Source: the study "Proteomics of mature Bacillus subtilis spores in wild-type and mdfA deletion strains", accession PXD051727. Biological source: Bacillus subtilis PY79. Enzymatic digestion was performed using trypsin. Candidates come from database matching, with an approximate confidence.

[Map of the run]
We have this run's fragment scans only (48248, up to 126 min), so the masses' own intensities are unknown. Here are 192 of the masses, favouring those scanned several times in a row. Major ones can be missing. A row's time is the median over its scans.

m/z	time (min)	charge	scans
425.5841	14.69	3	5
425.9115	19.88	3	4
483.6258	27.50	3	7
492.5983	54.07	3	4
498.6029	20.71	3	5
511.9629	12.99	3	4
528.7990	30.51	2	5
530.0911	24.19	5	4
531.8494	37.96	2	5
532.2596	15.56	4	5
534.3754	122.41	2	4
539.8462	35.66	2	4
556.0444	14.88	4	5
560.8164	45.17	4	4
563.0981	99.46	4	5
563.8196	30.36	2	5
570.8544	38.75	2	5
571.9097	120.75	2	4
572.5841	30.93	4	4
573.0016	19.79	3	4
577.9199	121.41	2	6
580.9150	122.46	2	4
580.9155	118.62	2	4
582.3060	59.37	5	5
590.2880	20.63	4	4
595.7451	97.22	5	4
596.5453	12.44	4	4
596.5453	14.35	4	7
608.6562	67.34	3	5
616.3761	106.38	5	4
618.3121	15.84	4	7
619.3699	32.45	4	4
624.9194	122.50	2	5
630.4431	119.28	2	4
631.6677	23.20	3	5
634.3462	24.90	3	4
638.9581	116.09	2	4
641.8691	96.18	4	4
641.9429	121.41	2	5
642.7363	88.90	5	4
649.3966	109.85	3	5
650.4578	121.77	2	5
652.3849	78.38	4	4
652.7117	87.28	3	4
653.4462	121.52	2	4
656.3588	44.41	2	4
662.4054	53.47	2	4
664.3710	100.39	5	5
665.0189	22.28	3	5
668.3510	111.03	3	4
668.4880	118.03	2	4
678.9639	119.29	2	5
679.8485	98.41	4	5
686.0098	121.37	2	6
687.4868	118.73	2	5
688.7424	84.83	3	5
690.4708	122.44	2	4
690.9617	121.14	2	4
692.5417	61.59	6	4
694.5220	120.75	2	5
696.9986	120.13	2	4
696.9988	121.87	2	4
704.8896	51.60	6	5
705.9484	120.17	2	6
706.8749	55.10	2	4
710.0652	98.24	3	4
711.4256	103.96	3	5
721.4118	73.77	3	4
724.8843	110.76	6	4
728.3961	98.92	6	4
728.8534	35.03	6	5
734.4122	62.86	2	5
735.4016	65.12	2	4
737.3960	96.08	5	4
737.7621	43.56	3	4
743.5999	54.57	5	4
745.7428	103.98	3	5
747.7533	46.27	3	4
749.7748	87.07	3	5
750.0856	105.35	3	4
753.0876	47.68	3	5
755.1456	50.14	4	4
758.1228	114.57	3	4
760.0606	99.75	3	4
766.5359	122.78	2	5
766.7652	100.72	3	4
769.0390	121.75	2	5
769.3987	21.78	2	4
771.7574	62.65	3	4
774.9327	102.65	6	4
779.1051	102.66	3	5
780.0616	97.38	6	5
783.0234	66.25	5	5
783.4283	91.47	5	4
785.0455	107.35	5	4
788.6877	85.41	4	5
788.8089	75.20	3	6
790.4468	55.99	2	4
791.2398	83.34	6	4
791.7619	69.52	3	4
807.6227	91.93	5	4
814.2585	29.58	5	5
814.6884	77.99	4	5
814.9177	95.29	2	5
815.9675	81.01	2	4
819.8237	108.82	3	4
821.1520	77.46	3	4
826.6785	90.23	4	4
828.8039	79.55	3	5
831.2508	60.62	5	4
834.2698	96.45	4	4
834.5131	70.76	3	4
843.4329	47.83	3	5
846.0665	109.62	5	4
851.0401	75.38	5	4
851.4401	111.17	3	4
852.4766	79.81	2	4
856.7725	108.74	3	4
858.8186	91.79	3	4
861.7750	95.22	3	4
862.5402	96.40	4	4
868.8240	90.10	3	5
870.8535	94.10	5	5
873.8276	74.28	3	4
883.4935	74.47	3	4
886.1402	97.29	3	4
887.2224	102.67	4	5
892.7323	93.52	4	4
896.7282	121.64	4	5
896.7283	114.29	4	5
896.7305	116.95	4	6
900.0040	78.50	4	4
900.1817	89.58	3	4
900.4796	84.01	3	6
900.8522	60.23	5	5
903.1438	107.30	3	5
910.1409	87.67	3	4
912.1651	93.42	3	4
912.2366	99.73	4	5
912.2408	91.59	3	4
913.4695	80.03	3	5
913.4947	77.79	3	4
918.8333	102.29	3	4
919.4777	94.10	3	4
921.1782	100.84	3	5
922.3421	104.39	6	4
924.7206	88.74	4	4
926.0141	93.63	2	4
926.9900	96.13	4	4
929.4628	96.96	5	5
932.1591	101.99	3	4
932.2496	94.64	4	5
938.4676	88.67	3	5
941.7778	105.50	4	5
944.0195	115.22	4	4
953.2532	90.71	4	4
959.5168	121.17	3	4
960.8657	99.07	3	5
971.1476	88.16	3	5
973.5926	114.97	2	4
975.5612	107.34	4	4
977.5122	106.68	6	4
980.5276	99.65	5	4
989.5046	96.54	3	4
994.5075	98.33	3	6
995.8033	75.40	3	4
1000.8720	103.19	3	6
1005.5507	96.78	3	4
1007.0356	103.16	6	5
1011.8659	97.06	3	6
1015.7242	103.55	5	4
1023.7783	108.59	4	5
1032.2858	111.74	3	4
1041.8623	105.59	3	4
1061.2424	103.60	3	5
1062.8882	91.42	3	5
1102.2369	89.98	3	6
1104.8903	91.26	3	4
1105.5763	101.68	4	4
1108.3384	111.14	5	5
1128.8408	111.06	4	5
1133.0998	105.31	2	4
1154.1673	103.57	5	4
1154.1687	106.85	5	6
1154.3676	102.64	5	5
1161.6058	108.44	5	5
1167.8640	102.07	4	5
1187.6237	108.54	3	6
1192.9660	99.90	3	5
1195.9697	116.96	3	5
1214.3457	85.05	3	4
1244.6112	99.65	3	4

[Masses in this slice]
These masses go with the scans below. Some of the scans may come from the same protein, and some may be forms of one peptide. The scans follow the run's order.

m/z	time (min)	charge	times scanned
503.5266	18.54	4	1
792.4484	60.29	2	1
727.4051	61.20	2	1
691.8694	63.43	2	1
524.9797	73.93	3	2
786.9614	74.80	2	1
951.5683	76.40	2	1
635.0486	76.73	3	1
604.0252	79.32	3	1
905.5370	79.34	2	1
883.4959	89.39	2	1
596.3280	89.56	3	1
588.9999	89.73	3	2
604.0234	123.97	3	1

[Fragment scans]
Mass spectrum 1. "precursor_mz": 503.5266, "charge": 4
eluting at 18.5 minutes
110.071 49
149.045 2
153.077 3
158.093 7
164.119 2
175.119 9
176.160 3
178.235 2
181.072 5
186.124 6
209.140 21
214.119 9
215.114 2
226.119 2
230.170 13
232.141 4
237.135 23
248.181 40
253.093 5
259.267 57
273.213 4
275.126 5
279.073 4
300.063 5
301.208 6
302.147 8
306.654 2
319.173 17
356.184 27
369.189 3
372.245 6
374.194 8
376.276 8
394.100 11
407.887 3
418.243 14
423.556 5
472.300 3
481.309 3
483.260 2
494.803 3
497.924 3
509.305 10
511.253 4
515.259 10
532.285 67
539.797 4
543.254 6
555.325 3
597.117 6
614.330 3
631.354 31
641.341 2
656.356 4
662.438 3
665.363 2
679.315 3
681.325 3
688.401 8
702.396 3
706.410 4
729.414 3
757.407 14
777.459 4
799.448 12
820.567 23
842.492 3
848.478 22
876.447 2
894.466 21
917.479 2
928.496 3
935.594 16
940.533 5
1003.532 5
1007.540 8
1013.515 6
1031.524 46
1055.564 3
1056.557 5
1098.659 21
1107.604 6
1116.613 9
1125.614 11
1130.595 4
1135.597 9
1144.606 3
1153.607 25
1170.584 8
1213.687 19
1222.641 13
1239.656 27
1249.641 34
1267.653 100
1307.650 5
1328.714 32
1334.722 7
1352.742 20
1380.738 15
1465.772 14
Ion assignments: 175.12 = y(1); 232.14 = y(2); 319.17 = y(3); 418.24 = y(4); 532.29 = y(5); 631.35 = y(6); 928.50 = b(6); 1153.61 = b(8); 1267.65 = b(9); 1380.74 = b(10); 158.09 = y(1)-NH3; 215.11 = y(2)-NH3; 302.15 = y(3)-NH3; 515.26 = y(5)-NH3; 614.33 = y(6)-NH3; 1007.54 = b(7)-H2O; 1135.60 = b(8)-H2O; 1249.64 = b(9)-H2O; 1125.61 = a(8); 1239.66 = a(9); 1352.74 = a(10); 374.19 = internal VHH; 110.07 = imm. H; 230.17 = whole tag
Likeliest peptide: [+229.1629]-HVHHTSPQNIVNVSGR
Certainty: 0.99

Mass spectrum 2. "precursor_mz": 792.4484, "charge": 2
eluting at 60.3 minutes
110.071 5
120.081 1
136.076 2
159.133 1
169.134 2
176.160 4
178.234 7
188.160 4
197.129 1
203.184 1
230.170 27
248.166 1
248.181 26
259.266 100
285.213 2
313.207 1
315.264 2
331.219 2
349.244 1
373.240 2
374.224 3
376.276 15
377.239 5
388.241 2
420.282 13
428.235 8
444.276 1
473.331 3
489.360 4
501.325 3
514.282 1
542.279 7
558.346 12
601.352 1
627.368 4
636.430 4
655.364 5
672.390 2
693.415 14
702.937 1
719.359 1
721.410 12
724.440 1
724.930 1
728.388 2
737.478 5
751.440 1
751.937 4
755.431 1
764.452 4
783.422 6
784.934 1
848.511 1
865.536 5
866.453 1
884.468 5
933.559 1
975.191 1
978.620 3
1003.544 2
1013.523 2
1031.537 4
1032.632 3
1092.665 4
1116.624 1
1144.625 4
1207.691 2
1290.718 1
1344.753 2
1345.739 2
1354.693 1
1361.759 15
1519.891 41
Ion assignments: 376.28 = y(1); 489.36 = y(2); 636.43 = y(3); 737.48 = y(4); 865.54 = y(5); 978.62 = y(6); 1092.67 = y(7); 1207.69 = y(8); 719.36 = b(4); 848.51 = y(5)-NH3; 428.24 = b(2)-CH4SO; 542.28 = b(3)-CH4SO; 655.36 = b(4)-CH4SO; 783.42 = b(5)-CH4SO; 884.47 = b(6)-CH4SO; 1031.54 = b(7)-CH4SO; 1144.63 = b(8)-CH4SO; 120.08 = imm. F; 230.17 = whole tag
Likeliest peptide: [+229.1629]-M[+15.9949]DNIQTFIK[+229.1629]
Certainty: 0.90

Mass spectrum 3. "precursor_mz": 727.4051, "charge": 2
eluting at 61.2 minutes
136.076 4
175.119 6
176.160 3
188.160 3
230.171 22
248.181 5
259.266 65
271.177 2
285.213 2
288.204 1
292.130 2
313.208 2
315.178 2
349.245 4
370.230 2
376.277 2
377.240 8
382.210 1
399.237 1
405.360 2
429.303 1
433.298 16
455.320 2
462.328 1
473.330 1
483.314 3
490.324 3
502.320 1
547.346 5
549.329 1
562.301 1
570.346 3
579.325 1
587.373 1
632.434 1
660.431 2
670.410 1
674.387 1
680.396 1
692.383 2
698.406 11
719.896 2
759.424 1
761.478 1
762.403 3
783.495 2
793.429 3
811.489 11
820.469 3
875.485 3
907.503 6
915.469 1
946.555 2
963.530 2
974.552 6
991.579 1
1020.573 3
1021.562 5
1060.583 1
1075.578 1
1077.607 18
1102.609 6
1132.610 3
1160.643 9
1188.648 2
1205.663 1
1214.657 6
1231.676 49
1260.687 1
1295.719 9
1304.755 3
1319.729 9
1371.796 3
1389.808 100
Ion assignments: 175.12 = y(1); 288.20 = y(2); 579.33 = y(4); 820.47 = y(6); 907.50 = y(7); 1077.61 = y(9); 762.40 = b(5); 875.49 = b(6); 271.18 = y(2)-NH3; 399.24 = y(3)-NH3; 562.30 = y(4)-NH3; 1060.58 = y(9)-NH3; 370.23 = b(2)-CH4SO; 483.31 = b(3)-CH4SO; 570.35 = b(4)-CH4SO; 698.41 = b(5)-CH4SO; 811.49 = b(6)-CH4SO; 974.55 = b(7)-CH4SO; 1102.61 = b(8)-CH4SO; 136.08 = imm. Y; 230.17 = whole tag
Likeliest peptide: [+229.1629]-M[+15.9949]GLSQLYQLR
Certainty: 0.90

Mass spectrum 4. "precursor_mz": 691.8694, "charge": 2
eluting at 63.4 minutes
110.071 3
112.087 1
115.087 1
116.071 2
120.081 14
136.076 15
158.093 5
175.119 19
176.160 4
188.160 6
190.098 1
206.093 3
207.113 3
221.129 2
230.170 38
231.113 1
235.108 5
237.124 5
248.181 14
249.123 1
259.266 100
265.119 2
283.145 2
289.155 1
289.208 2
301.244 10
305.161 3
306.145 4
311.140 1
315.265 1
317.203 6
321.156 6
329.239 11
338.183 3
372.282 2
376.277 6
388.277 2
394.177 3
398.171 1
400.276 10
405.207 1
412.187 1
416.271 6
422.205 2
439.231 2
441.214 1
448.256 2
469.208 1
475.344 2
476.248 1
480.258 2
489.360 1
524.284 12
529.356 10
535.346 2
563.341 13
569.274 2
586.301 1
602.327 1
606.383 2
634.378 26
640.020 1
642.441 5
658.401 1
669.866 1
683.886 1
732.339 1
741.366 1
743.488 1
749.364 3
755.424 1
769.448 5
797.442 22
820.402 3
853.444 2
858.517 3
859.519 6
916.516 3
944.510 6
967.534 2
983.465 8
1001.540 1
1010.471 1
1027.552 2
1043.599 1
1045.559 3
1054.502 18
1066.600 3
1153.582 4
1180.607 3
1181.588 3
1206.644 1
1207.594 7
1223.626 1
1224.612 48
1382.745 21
Ion assignments: 175.12 = y(1); 338.18 = y(2); 439.23 = y(3); 586.30 = y(4); 749.36 = y(5); 820.40 = y(6); 983.47 = y(7); 1054.50 = y(8); 329.24 = b(1); 400.28 = b(2); 563.34 = b(3); 634.38 = b(4); 797.44 = b(5); 944.51 = b(6); 1045.56 = b(7); 158.09 = y(1)-NH3; 321.16 = y(2)-NH3; 422.21 = y(3)-NH3; 569.27 = y(4)-NH3; 732.34 = y(5)-NH3; 1027.55 = b(7)-H2O; 301.24 = a(1); 372.28 = a(2); 535.35 = a(3); 606.38 = a(4); 769.45 = a(5); 916.52 = a(6); 306.15 = internal AYA; 394.18 = internal YFT-H2O; 398.17 = internal YAY; 412.19 = internal YFT; 469.21 = internal AYAY; 112.09 = imm. R-NH3; 120.08 = imm. F; 136.08 = imm. Y; 230.17 = whole tag
Likeliest peptide: [+229.1629]-VAYAYFTYR
Certainty: 0.99
Likely co-fragmented peptide: [+229.1629]-SVLLTDTTFR/2 at m/z 691.40, with 416.27 = b(2); 524.28 = y(4); 529.36 = b(3); 642.44 = b(4); 743.49 = b(5); 853.44 = y(7); 858.52 = b(6)

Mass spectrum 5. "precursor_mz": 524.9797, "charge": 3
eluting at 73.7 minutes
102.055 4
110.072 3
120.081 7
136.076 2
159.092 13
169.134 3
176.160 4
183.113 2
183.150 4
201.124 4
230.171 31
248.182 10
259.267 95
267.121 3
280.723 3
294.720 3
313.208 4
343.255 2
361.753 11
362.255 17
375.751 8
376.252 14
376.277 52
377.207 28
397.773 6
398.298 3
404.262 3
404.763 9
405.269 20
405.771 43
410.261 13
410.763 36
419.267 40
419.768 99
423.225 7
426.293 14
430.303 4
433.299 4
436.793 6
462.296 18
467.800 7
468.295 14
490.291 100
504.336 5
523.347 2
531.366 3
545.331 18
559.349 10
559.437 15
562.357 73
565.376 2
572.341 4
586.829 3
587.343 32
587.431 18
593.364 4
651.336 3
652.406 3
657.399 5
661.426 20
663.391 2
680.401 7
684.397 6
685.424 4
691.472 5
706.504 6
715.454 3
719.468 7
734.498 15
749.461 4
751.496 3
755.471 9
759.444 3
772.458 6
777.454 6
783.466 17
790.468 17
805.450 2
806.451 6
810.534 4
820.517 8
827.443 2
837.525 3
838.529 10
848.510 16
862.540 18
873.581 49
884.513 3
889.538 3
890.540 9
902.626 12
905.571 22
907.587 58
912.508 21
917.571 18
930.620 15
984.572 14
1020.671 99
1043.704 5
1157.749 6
Ion assignments: 376.28 = y(1); 562.36 = y(2); 661.43 = y(3); 790.47 = y(4); 889.54 = y(5); 377.21 = b(1); 490.29 = b(2); 587.34 = b(3); 684.40 = b(4); 783.47 = b(5); 912.51 = b(6); 545.33 = y(2)-NH3; 772.46 = y(4)-H2O; 426.29 = b(2)-CH4SO; 523.35 = b(3)-CH4SO; 719.47 = b(5)-CH4SO; 848.51 = b(6)-CH4SO; 462.30 = a(2); 559.35 = a(3); 755.47 = a(5); 884.51 = a(6); 423.23 = internal PPVE; 102.06 = imm. E; 159.09 = imm. W; 230.17 = whole tag
Likeliest peptide: [+229.1629]-M[+15.9949]LPPVEVWK[+229.1629]
Certainty: 0.99

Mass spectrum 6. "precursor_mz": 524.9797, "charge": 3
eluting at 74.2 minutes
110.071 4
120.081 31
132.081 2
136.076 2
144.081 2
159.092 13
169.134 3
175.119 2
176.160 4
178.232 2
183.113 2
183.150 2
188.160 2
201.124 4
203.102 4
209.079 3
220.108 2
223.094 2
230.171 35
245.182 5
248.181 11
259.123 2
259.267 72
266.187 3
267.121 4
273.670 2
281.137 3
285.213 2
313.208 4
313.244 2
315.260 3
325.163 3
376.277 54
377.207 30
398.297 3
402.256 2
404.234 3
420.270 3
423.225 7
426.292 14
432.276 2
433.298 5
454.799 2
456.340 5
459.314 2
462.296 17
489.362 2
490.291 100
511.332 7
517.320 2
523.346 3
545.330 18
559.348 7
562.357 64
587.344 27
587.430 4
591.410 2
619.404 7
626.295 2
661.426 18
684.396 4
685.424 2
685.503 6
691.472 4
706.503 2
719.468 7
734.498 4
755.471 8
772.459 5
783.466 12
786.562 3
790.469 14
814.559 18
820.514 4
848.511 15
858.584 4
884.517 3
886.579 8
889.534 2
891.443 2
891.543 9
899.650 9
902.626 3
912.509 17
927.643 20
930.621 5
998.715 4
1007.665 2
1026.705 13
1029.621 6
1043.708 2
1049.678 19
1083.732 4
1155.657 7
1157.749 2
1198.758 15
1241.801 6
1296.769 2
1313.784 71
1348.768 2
The same precursor as scan 5. The peaks in common include that scan's b(4), b(5), b(6), y(1), y(2), y(3), y(4) and y(5).
Ion assignments: 376.28 = y(1); 562.36 = y(2); 661.43 = y(3); 790.47 = y(4); 889.53 = y(5); 377.21 = b(1); 490.29 = b(2); 587.34 = b(3); 684.40 = b(4); 783.47 = b(5); 912.51 = b(6); 545.33 = y(2)-NH3; 772.46 = y(4)-H2O; 426.29 = b(2)-CH4SO; 523.35 = b(3)-CH4SO; 719.47 = b(5)-CH4SO; 848.51 = b(6)-CH4SO; 462.30 = a(2); 559.35 = a(3); 755.47 = a(5); 884.52 = a(6); 423.23 = internal PPVE; 159.09 = imm. W; 230.17 = whole tag
Likeliest peptide: [+229.1629]-M[+15.9949]LPPVEVWK[+229.1629]
Certainty: 0.99

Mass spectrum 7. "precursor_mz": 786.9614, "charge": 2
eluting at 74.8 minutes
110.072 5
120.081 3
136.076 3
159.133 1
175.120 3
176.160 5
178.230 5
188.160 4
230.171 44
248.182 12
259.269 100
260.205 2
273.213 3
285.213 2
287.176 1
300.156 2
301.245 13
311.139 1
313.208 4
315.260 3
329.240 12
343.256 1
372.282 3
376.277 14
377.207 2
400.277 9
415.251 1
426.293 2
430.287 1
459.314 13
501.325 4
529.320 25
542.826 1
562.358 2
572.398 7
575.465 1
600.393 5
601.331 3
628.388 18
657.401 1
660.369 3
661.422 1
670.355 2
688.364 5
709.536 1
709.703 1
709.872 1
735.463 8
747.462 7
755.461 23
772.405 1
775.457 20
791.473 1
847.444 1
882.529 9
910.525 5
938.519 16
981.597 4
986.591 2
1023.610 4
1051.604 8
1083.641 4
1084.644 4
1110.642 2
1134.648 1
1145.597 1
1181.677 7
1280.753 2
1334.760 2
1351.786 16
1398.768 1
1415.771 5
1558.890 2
The same neutral mass as scan 5, in a different charge state. The peaks in common include that scan's b(1), y(1), y(2) and y(3).
Ion assignments: 376.28 = y(1); 562.36 = y(2); 661.42 = y(3); 986.59 = y(6); 1083.64 = y(7); 377.21 = b(1); 426.29 = b(2)-CH4SO; 230.17 = whole tag; 1084.64 = y(7) M+1
Likeliest peptide: [+229.1629]-M[+15.9949]LPPVEVWK[+229.1629]
Certainty: 0.90

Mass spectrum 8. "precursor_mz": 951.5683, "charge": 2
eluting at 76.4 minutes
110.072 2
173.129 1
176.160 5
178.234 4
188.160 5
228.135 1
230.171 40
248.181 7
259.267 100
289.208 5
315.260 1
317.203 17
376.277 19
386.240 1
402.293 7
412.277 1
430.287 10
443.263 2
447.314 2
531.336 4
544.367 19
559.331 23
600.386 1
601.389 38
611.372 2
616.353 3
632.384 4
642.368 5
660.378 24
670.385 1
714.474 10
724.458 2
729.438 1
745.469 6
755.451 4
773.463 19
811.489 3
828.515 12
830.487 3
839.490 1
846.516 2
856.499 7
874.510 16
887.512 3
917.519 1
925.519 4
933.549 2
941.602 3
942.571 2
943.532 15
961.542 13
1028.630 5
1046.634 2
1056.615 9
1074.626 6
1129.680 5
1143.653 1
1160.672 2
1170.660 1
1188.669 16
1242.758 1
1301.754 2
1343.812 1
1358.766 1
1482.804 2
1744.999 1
Ion assignments: 376.28 = y(1); 447.31 = y(2); 544.37 = y(3); 601.39 = y(4); 714.47 = y(5); 828.52 = y(6); 941.60 = y(7); 1028.63 = y(8); 1129.68 = y(9); 1242.76 = y(10); 1343.81 = y(11); 317.20 = b(1); 430.29 = b(2); 559.33 = b(3); 660.38 = b(4); 773.46 = b(5); 874.51 = b(6); 961.54 = b(7); 1074.63 = b(8); 1188.67 = b(9); 1301.75 = b(10); 1358.77 = b(11); 811.49 = y(6)-NH3; 412.28 = b(2)-H2O; 642.37 = b(4)-H2O; 755.45 = b(5)-H2O; 856.50 = b(6)-H2O; 943.53 = b(7)-H2O; 1056.62 = b(8)-H2O; 1170.66 = b(9)-H2O; 289.21 = a(1); 402.29 = a(2); 531.34 = a(3); 632.38 = a(4); 745.47 = a(5); 846.52 = a(6); 933.55 = a(7); 1046.63 = a(8); 1160.67 = a(9); 942.57 = prec-H2O 2+; 228.14 = internal IN; 230.17 = whole tag
Likeliest peptide: [+229.1629]-SIETLTSINIGPAK[+229.1629]
Certainty: 0.99

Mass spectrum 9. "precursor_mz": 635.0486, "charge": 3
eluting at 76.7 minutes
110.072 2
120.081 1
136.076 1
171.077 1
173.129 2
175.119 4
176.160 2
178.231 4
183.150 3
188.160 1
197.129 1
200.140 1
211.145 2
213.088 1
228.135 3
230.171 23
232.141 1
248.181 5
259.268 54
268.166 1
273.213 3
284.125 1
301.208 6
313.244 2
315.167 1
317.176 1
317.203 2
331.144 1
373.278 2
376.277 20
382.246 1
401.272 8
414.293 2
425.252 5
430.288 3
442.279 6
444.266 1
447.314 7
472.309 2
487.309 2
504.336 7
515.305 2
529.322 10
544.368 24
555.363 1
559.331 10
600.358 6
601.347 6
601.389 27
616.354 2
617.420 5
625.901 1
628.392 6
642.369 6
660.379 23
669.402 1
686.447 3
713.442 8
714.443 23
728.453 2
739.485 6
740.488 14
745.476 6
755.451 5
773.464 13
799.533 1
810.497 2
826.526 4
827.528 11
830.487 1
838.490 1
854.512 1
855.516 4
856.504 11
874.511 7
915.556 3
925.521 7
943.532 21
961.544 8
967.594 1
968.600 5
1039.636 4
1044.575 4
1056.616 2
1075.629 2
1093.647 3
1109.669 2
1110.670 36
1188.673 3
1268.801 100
Ion assignments: 376.28 = y(1); 447.31 = y(2); 544.37 = y(3); 601.39 = y(4); 529.32 = y(13) 3+; 317.20 = b(1); 430.29 = b(2); 559.33 = b(3); 660.38 = b(4); 773.46 = b(5); 874.51 = b(6); 961.54 = b(7); 1188.67 = b(9); 642.37 = b(4)-H2O; 755.45 = b(5)-H2O; 856.50 = b(6)-H2O; 943.53 = b(7)-H2O; 1056.62 = b(8)-H2O; 268.17 = internal IGP; 315.17 = internal SIN; 230.17 = whole tag
Likeliest peptide: [+229.1629]-SIETLTSINIGPAK[+229.1629] isolated at M+1
Certainty: 0.99

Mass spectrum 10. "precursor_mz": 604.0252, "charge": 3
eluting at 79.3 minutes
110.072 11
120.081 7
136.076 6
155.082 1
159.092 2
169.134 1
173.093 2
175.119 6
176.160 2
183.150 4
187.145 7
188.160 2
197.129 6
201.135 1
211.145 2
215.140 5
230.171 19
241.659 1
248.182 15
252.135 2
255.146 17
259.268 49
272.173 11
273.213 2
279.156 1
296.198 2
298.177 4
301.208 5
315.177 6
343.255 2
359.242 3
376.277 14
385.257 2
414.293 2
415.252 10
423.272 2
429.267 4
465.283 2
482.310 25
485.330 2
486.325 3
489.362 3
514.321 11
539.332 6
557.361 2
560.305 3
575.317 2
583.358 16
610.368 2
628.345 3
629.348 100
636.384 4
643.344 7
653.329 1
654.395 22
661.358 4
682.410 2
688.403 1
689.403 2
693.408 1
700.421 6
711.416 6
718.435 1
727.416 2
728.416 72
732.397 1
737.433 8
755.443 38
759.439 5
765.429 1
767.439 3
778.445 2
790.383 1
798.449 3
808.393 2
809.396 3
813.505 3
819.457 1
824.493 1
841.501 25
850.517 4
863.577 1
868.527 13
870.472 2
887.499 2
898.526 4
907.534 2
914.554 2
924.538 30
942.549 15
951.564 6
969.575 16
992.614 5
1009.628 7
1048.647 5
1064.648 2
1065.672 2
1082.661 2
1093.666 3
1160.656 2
Ion assignments: 175.12 = y(1); 272.17 = y(2); 385.26 = y(3); 482.31 = y(4); 241.66 = y(4) 2+; 583.36 = y(5); 654.40 = y(6); 755.44 = y(7); 868.53 = y(8); 969.58 = y(9); 1082.66 = y(10); 301.21 = b(1); 415.25 = b(2); 514.32 = b(3); 629.35 = b(4); 728.42 = b(5); 841.50 = b(6); 942.55 = b(7); 255.15 = y(2)-NH3; 465.28 = y(4)-NH3; 636.38 = y(6)-H2O; 737.43 = y(7)-H2O; 850.52 = y(8)-H2O; 951.56 = y(9)-H2O; 1064.65 = y(10)-H2O; 924.54 = b(7)-H2O; 273.21 = a(1); 486.33 = a(3); 700.42 = a(5); 813.51 = a(6); 914.55 = a(7); 155.08 = internal TA-H2O; 173.09 = internal TA; 183.15 = internal PI-CO; 187.15 = internal LT-CO; 197.13 = internal LT-H2O; 211.15 = internal PI; 215.14 = internal LT; 230.17 = whole tag
Likeliest peptide: [+229.1629]-ANVDVLTLTATPIPR
Certainty: 0.99
Likely co-fragmented peptide: [+229.1629]-AQMTM[+15.9949]IQAITDALR/3 at m/z 603.33, with 359.24 = y(3); 429.27 = b(2); 560.31 = b(3); 575.32 = y(5); 661.36 = b(4); 688.40 = y(6); 759.44 = y(7); 808.39 = b(5); 887.50 = y(8)

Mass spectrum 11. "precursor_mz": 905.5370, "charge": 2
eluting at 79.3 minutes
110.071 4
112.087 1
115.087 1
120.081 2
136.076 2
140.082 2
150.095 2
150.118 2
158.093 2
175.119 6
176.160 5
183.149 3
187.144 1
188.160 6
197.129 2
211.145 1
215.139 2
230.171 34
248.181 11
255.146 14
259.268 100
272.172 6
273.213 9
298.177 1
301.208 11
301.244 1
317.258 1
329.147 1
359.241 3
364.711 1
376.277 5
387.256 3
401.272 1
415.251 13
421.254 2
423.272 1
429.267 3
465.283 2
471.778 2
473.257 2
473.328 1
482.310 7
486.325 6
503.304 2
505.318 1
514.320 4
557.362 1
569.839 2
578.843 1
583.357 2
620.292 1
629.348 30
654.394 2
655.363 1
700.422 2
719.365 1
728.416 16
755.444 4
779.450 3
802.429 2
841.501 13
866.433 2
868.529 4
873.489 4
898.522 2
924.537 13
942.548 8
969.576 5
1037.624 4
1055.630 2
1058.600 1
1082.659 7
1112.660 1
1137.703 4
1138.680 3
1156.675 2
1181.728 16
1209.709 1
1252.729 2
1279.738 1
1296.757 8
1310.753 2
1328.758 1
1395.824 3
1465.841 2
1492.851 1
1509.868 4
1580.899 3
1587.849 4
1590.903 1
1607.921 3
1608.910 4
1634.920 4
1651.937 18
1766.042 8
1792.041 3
Same neutral mass as scan 10, in a different charge state and at about the same time. Shared peaks include scan 10's y(2), y(4), y(5), y(6), y(7), y(8), y(9) and y(10).
Ion assignments: 175.12 = y(1); 272.17 = y(2); 482.31 = y(4); 583.36 = y(5); 654.39 = y(6); 755.44 = y(7); 868.53 = y(8); 969.58 = y(9); 1082.66 = y(10); 1181.73 = y(11); 1296.76 = y(12); 1395.82 = y(13); 1509.87 = y(14); 301.21 = b(1); 415.25 = b(2); 514.32 = b(3); 629.35 = b(4); 728.42 = b(5); 841.50 = b(6); 942.55 = b(7); 1055.63 = b(8); 1156.68 = b(9); 1328.76 = b(11); 158.09 = y(1)-NH3; 255.15 = y(2)-NH3; 465.28 = y(4)-NH3; 1279.74 = y(12)-NH3; 1492.85 = y(14)-NH3; 924.54 = b(7)-H2O; 1037.62 = b(8)-H2O; 1138.68 = b(9)-H2O; 1209.71 = b(10)-H2O; 1310.75 = b(11)-H2O; 273.21 = a(1); 387.26 = a(2); 486.33 = a(3); 700.42 = a(5); 183.15 = internal PI-CO; 187.14 = internal LT-CO; 197.13 = internal LT-H2O; 211.15 = internal PI; 215.14 = internal LT; 329.15 = internal NVD; 112.09 = imm. R-NH3; 230.17 = whole tag
Likeliest peptide: [+229.1629]-ANVDVLTLTATPIPR
Certainty: 0.99

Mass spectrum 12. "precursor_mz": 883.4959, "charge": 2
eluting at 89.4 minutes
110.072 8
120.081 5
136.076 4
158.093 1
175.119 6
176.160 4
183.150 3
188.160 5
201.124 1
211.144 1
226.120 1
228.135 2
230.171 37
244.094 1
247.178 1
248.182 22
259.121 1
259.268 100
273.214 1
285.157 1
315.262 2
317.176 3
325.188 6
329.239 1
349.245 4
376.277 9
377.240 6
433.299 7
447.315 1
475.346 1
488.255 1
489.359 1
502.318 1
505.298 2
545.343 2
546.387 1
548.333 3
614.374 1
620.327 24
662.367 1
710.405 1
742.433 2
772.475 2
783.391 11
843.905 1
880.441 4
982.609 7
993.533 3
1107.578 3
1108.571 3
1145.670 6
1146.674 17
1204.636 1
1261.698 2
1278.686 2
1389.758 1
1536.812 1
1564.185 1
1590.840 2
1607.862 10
Ion assignments: 175.12 = y(1); 545.34 = y(5); 772.48 = y(7); 982.61 = y(9); 1145.67 = y(10); 377.24 = b(1); 505.30 = b(2); 620.33 = b(3); 783.39 = b(4); 880.44 = b(5); 993.53 = b(6); 1107.58 = b(7); 158.09 = y(1)-NH3; 349.25 = a(1); 285.16 = internal NIG; 325.19 = internal PIN; 488.26 = internal YPIN; 120.08 = imm. F; 136.08 = imm. Y; 230.17 = whole tag; 1108.57 = b(7) M+1; 1146.67 = y(10) M+1
Likeliest peptide: [+229.1629]-FQDYPINIGLLSR isolated at M+1
Certainty: 0.99

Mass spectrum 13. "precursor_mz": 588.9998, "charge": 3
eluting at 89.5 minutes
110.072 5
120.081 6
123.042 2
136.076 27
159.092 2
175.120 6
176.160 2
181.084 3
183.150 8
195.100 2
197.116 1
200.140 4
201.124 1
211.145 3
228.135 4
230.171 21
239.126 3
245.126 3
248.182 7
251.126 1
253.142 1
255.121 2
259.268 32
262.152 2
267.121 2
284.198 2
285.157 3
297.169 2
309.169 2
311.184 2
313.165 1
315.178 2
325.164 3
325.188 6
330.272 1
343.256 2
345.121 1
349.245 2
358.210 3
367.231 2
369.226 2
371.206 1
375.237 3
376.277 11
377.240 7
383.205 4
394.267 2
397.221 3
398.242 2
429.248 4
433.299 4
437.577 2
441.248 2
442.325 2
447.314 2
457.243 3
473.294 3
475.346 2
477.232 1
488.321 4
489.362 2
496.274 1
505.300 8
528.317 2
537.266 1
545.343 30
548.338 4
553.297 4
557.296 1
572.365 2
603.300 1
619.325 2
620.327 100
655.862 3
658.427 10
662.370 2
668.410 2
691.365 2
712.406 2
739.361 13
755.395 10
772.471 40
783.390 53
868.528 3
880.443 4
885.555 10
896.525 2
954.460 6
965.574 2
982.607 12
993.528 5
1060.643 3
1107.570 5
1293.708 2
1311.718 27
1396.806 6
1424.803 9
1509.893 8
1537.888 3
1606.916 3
Ion assignments: 175.12 = y(1); 262.15 = y(2); 375.24 = y(3); 488.32 = y(4); 545.34 = y(5); 658.43 = y(6); 772.47 = y(7); 885.56 = y(8); 982.61 = y(9); 377.24 = b(1); 505.30 = b(2); 620.33 = b(3); 783.39 = b(4); 880.44 = b(5); 993.53 = b(6); 1107.57 = b(7); 245.13 = y(2)-NH3; 358.21 = y(3)-NH3; 528.32 = y(5)-NH3; 868.53 = y(8)-NH3; 965.57 = y(9)-NH3; 603.30 = b(3)-NH3; 349.25 = a(1); 755.40 = a(4); 183.15 = internal PI-CO; 200.14 = internal IN-CO; 201.12 = internal LS; 211.15 = internal PI; 228.14 = internal IN; 284.20 = internal IGL; 285.16 = internal NIG; 325.19 = internal PIN; 398.24 = internal INIG; 120.08 = imm. F; 136.08 = imm. Y; 230.17 = whole tag
Likeliest peptide: [+229.1629]-FQDYPINIGLLSR
Certainty: 0.99

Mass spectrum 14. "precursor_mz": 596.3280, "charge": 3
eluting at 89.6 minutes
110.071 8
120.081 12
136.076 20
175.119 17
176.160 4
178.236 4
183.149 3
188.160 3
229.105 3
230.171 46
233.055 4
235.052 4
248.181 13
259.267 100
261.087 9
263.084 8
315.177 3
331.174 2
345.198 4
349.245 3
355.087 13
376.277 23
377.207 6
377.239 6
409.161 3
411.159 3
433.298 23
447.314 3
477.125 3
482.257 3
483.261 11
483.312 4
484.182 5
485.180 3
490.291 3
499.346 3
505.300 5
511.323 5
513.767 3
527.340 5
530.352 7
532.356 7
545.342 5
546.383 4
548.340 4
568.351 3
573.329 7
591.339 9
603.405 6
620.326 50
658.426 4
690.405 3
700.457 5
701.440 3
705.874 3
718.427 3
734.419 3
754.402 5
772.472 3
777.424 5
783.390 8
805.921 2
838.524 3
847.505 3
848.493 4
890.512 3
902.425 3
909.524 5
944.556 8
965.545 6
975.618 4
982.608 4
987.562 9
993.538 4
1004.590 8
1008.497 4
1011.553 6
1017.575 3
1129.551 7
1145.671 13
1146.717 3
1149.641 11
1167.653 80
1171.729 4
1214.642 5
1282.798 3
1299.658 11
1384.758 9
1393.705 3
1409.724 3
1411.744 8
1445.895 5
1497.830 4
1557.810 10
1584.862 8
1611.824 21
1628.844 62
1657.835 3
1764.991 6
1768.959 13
Ion assignments: -
Likeliest peptide: no reliable match

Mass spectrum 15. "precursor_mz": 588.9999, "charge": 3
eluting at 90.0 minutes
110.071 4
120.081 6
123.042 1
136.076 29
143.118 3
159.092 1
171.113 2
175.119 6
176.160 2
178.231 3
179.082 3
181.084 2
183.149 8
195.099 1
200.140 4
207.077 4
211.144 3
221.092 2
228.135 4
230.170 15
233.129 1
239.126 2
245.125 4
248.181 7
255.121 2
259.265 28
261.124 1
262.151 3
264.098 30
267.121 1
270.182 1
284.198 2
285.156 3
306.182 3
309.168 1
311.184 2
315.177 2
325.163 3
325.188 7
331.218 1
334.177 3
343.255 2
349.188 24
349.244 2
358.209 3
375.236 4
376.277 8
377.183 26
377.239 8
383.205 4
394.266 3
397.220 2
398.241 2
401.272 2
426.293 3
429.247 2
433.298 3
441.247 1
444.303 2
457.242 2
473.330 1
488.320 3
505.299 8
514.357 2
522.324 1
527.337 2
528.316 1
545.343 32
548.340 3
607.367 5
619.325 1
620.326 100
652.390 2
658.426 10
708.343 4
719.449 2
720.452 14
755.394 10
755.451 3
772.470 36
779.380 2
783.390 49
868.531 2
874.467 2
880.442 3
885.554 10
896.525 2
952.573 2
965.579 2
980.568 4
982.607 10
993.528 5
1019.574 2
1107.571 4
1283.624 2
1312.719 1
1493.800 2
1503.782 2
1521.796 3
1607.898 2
Same precursor as scan 13. The peaks in common include scan 13's y(2), y(3), y(4), y(5), y(6), y(7), y(8) and y(9).
Ion assignments: 175.12 = y(1); 262.15 = y(2); 375.24 = y(3); 488.32 = y(4); 545.34 = y(5); 658.43 = y(6); 772.47 = y(7); 885.55 = y(8); 982.61 = y(9); 377.24 = b(1); 505.30 = b(2); 620.33 = b(3); 783.39 = b(4); 880.44 = b(5); 993.53 = b(6); 1107.57 = b(7); 245.13 = y(2)-NH3; 358.21 = y(3)-NH3; 528.32 = y(5)-NH3; 868.53 = y(8)-NH3; 965.58 = y(9)-NH3; 349.24 = a(1); 755.39 = a(4); 143.12 = internal IG-CO; 171.11 = internal IG; 183.15 = internal PI-CO; 200.14 = internal IN-CO; 211.14 = internal PI; 228.14 = internal IN; 233.13 = internal YP-CO; 261.12 = internal YP; 284.20 = internal IGL; 285.16 = internal NIG; 325.19 = internal PIN; 398.24 = internal INIG; 120.08 = imm. F; 136.08 = imm. Y; 230.17 = whole tag
Likeliest peptide: [+229.1629]-FQDYPINIGLLSR
Certainty: 0.99

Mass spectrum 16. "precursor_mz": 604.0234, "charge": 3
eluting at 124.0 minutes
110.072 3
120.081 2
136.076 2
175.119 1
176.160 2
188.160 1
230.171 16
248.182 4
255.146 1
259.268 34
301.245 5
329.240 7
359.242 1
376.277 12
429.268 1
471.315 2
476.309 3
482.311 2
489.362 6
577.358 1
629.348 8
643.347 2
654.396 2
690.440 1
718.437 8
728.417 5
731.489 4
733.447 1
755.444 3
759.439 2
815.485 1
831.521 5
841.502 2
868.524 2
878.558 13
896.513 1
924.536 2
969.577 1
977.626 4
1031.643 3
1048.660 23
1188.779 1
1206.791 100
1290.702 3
Same precursor as scan 10, but 45 min later. Recurring here: that scan's b(5), b(6), y(1), y(4), y(6), y(7), y(8) and y(9).
Ion assignments: 175.12 = y(1); 482.31 = y(4); 654.40 = y(6); 755.44 = y(7); 868.52 = y(8); 969.58 = y(9); 629.35 = b(4); 728.42 = b(5); 841.50 = b(6); 255.15 = y(2)-NH3; 924.54 = b(7)-H2O; 230.17 = whole tag
Likeliest peptide: [+229.1629]-ANVDVLTLTATPIPR
Certainty: 0.90

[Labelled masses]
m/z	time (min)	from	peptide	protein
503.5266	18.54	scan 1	[+229.1629]-HVHHTSPQNIVNVSGR	mfd
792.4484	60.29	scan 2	[+229.1629]-M[+15.9949]DNIQTFIK[+229.1629]	mfd
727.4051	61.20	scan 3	[+229.1629]-M[+15.9949]GLSQLYQLR	mfd
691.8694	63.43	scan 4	[+229.1629]-VAYAYFTYR	mfd
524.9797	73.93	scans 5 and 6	[+229.1629]-M[+15.9949]LPPVEVWK[+229.1629]	mfd
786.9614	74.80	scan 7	[+229.1629]-M[+15.9949]LPPVEVWK[+229.1629]	mfd
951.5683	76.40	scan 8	[+229.1629]-SIETLTSINIGPAK[+229.1629]	mfd
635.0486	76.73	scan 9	[+229.1629]-SIETLTSINIGPAK[+229.1629] isolated at M+1	mfd
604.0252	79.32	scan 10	[+229.1629]-ANVDVLTLTATPIPR	mfd
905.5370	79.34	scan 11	[+229.1629]-ANVDVLTLTATPIPR	mfd
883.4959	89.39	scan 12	[+229.1629]-FQDYPINIGLLSR isolated at M+1	mfd
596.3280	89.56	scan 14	unknown	-
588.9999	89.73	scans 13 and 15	[+229.1629]-FQDYPINIGLLSR	mfd
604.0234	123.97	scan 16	[+229.1629]-ANVDVLTLTATPIPR	mfd

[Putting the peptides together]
- Scans 1, 2, 3, 4, 5, 6, 7, 8, 9, 10, 11, 12, 13, 15 and 16: 8 peptides of Transcription-repair-coupling factor (mfd, P37474). These scans cover residues 1-9, 128-136, 214-227, 369-384, 696-708, 770-784, 914-923 and 932-940 of its 1177 residues.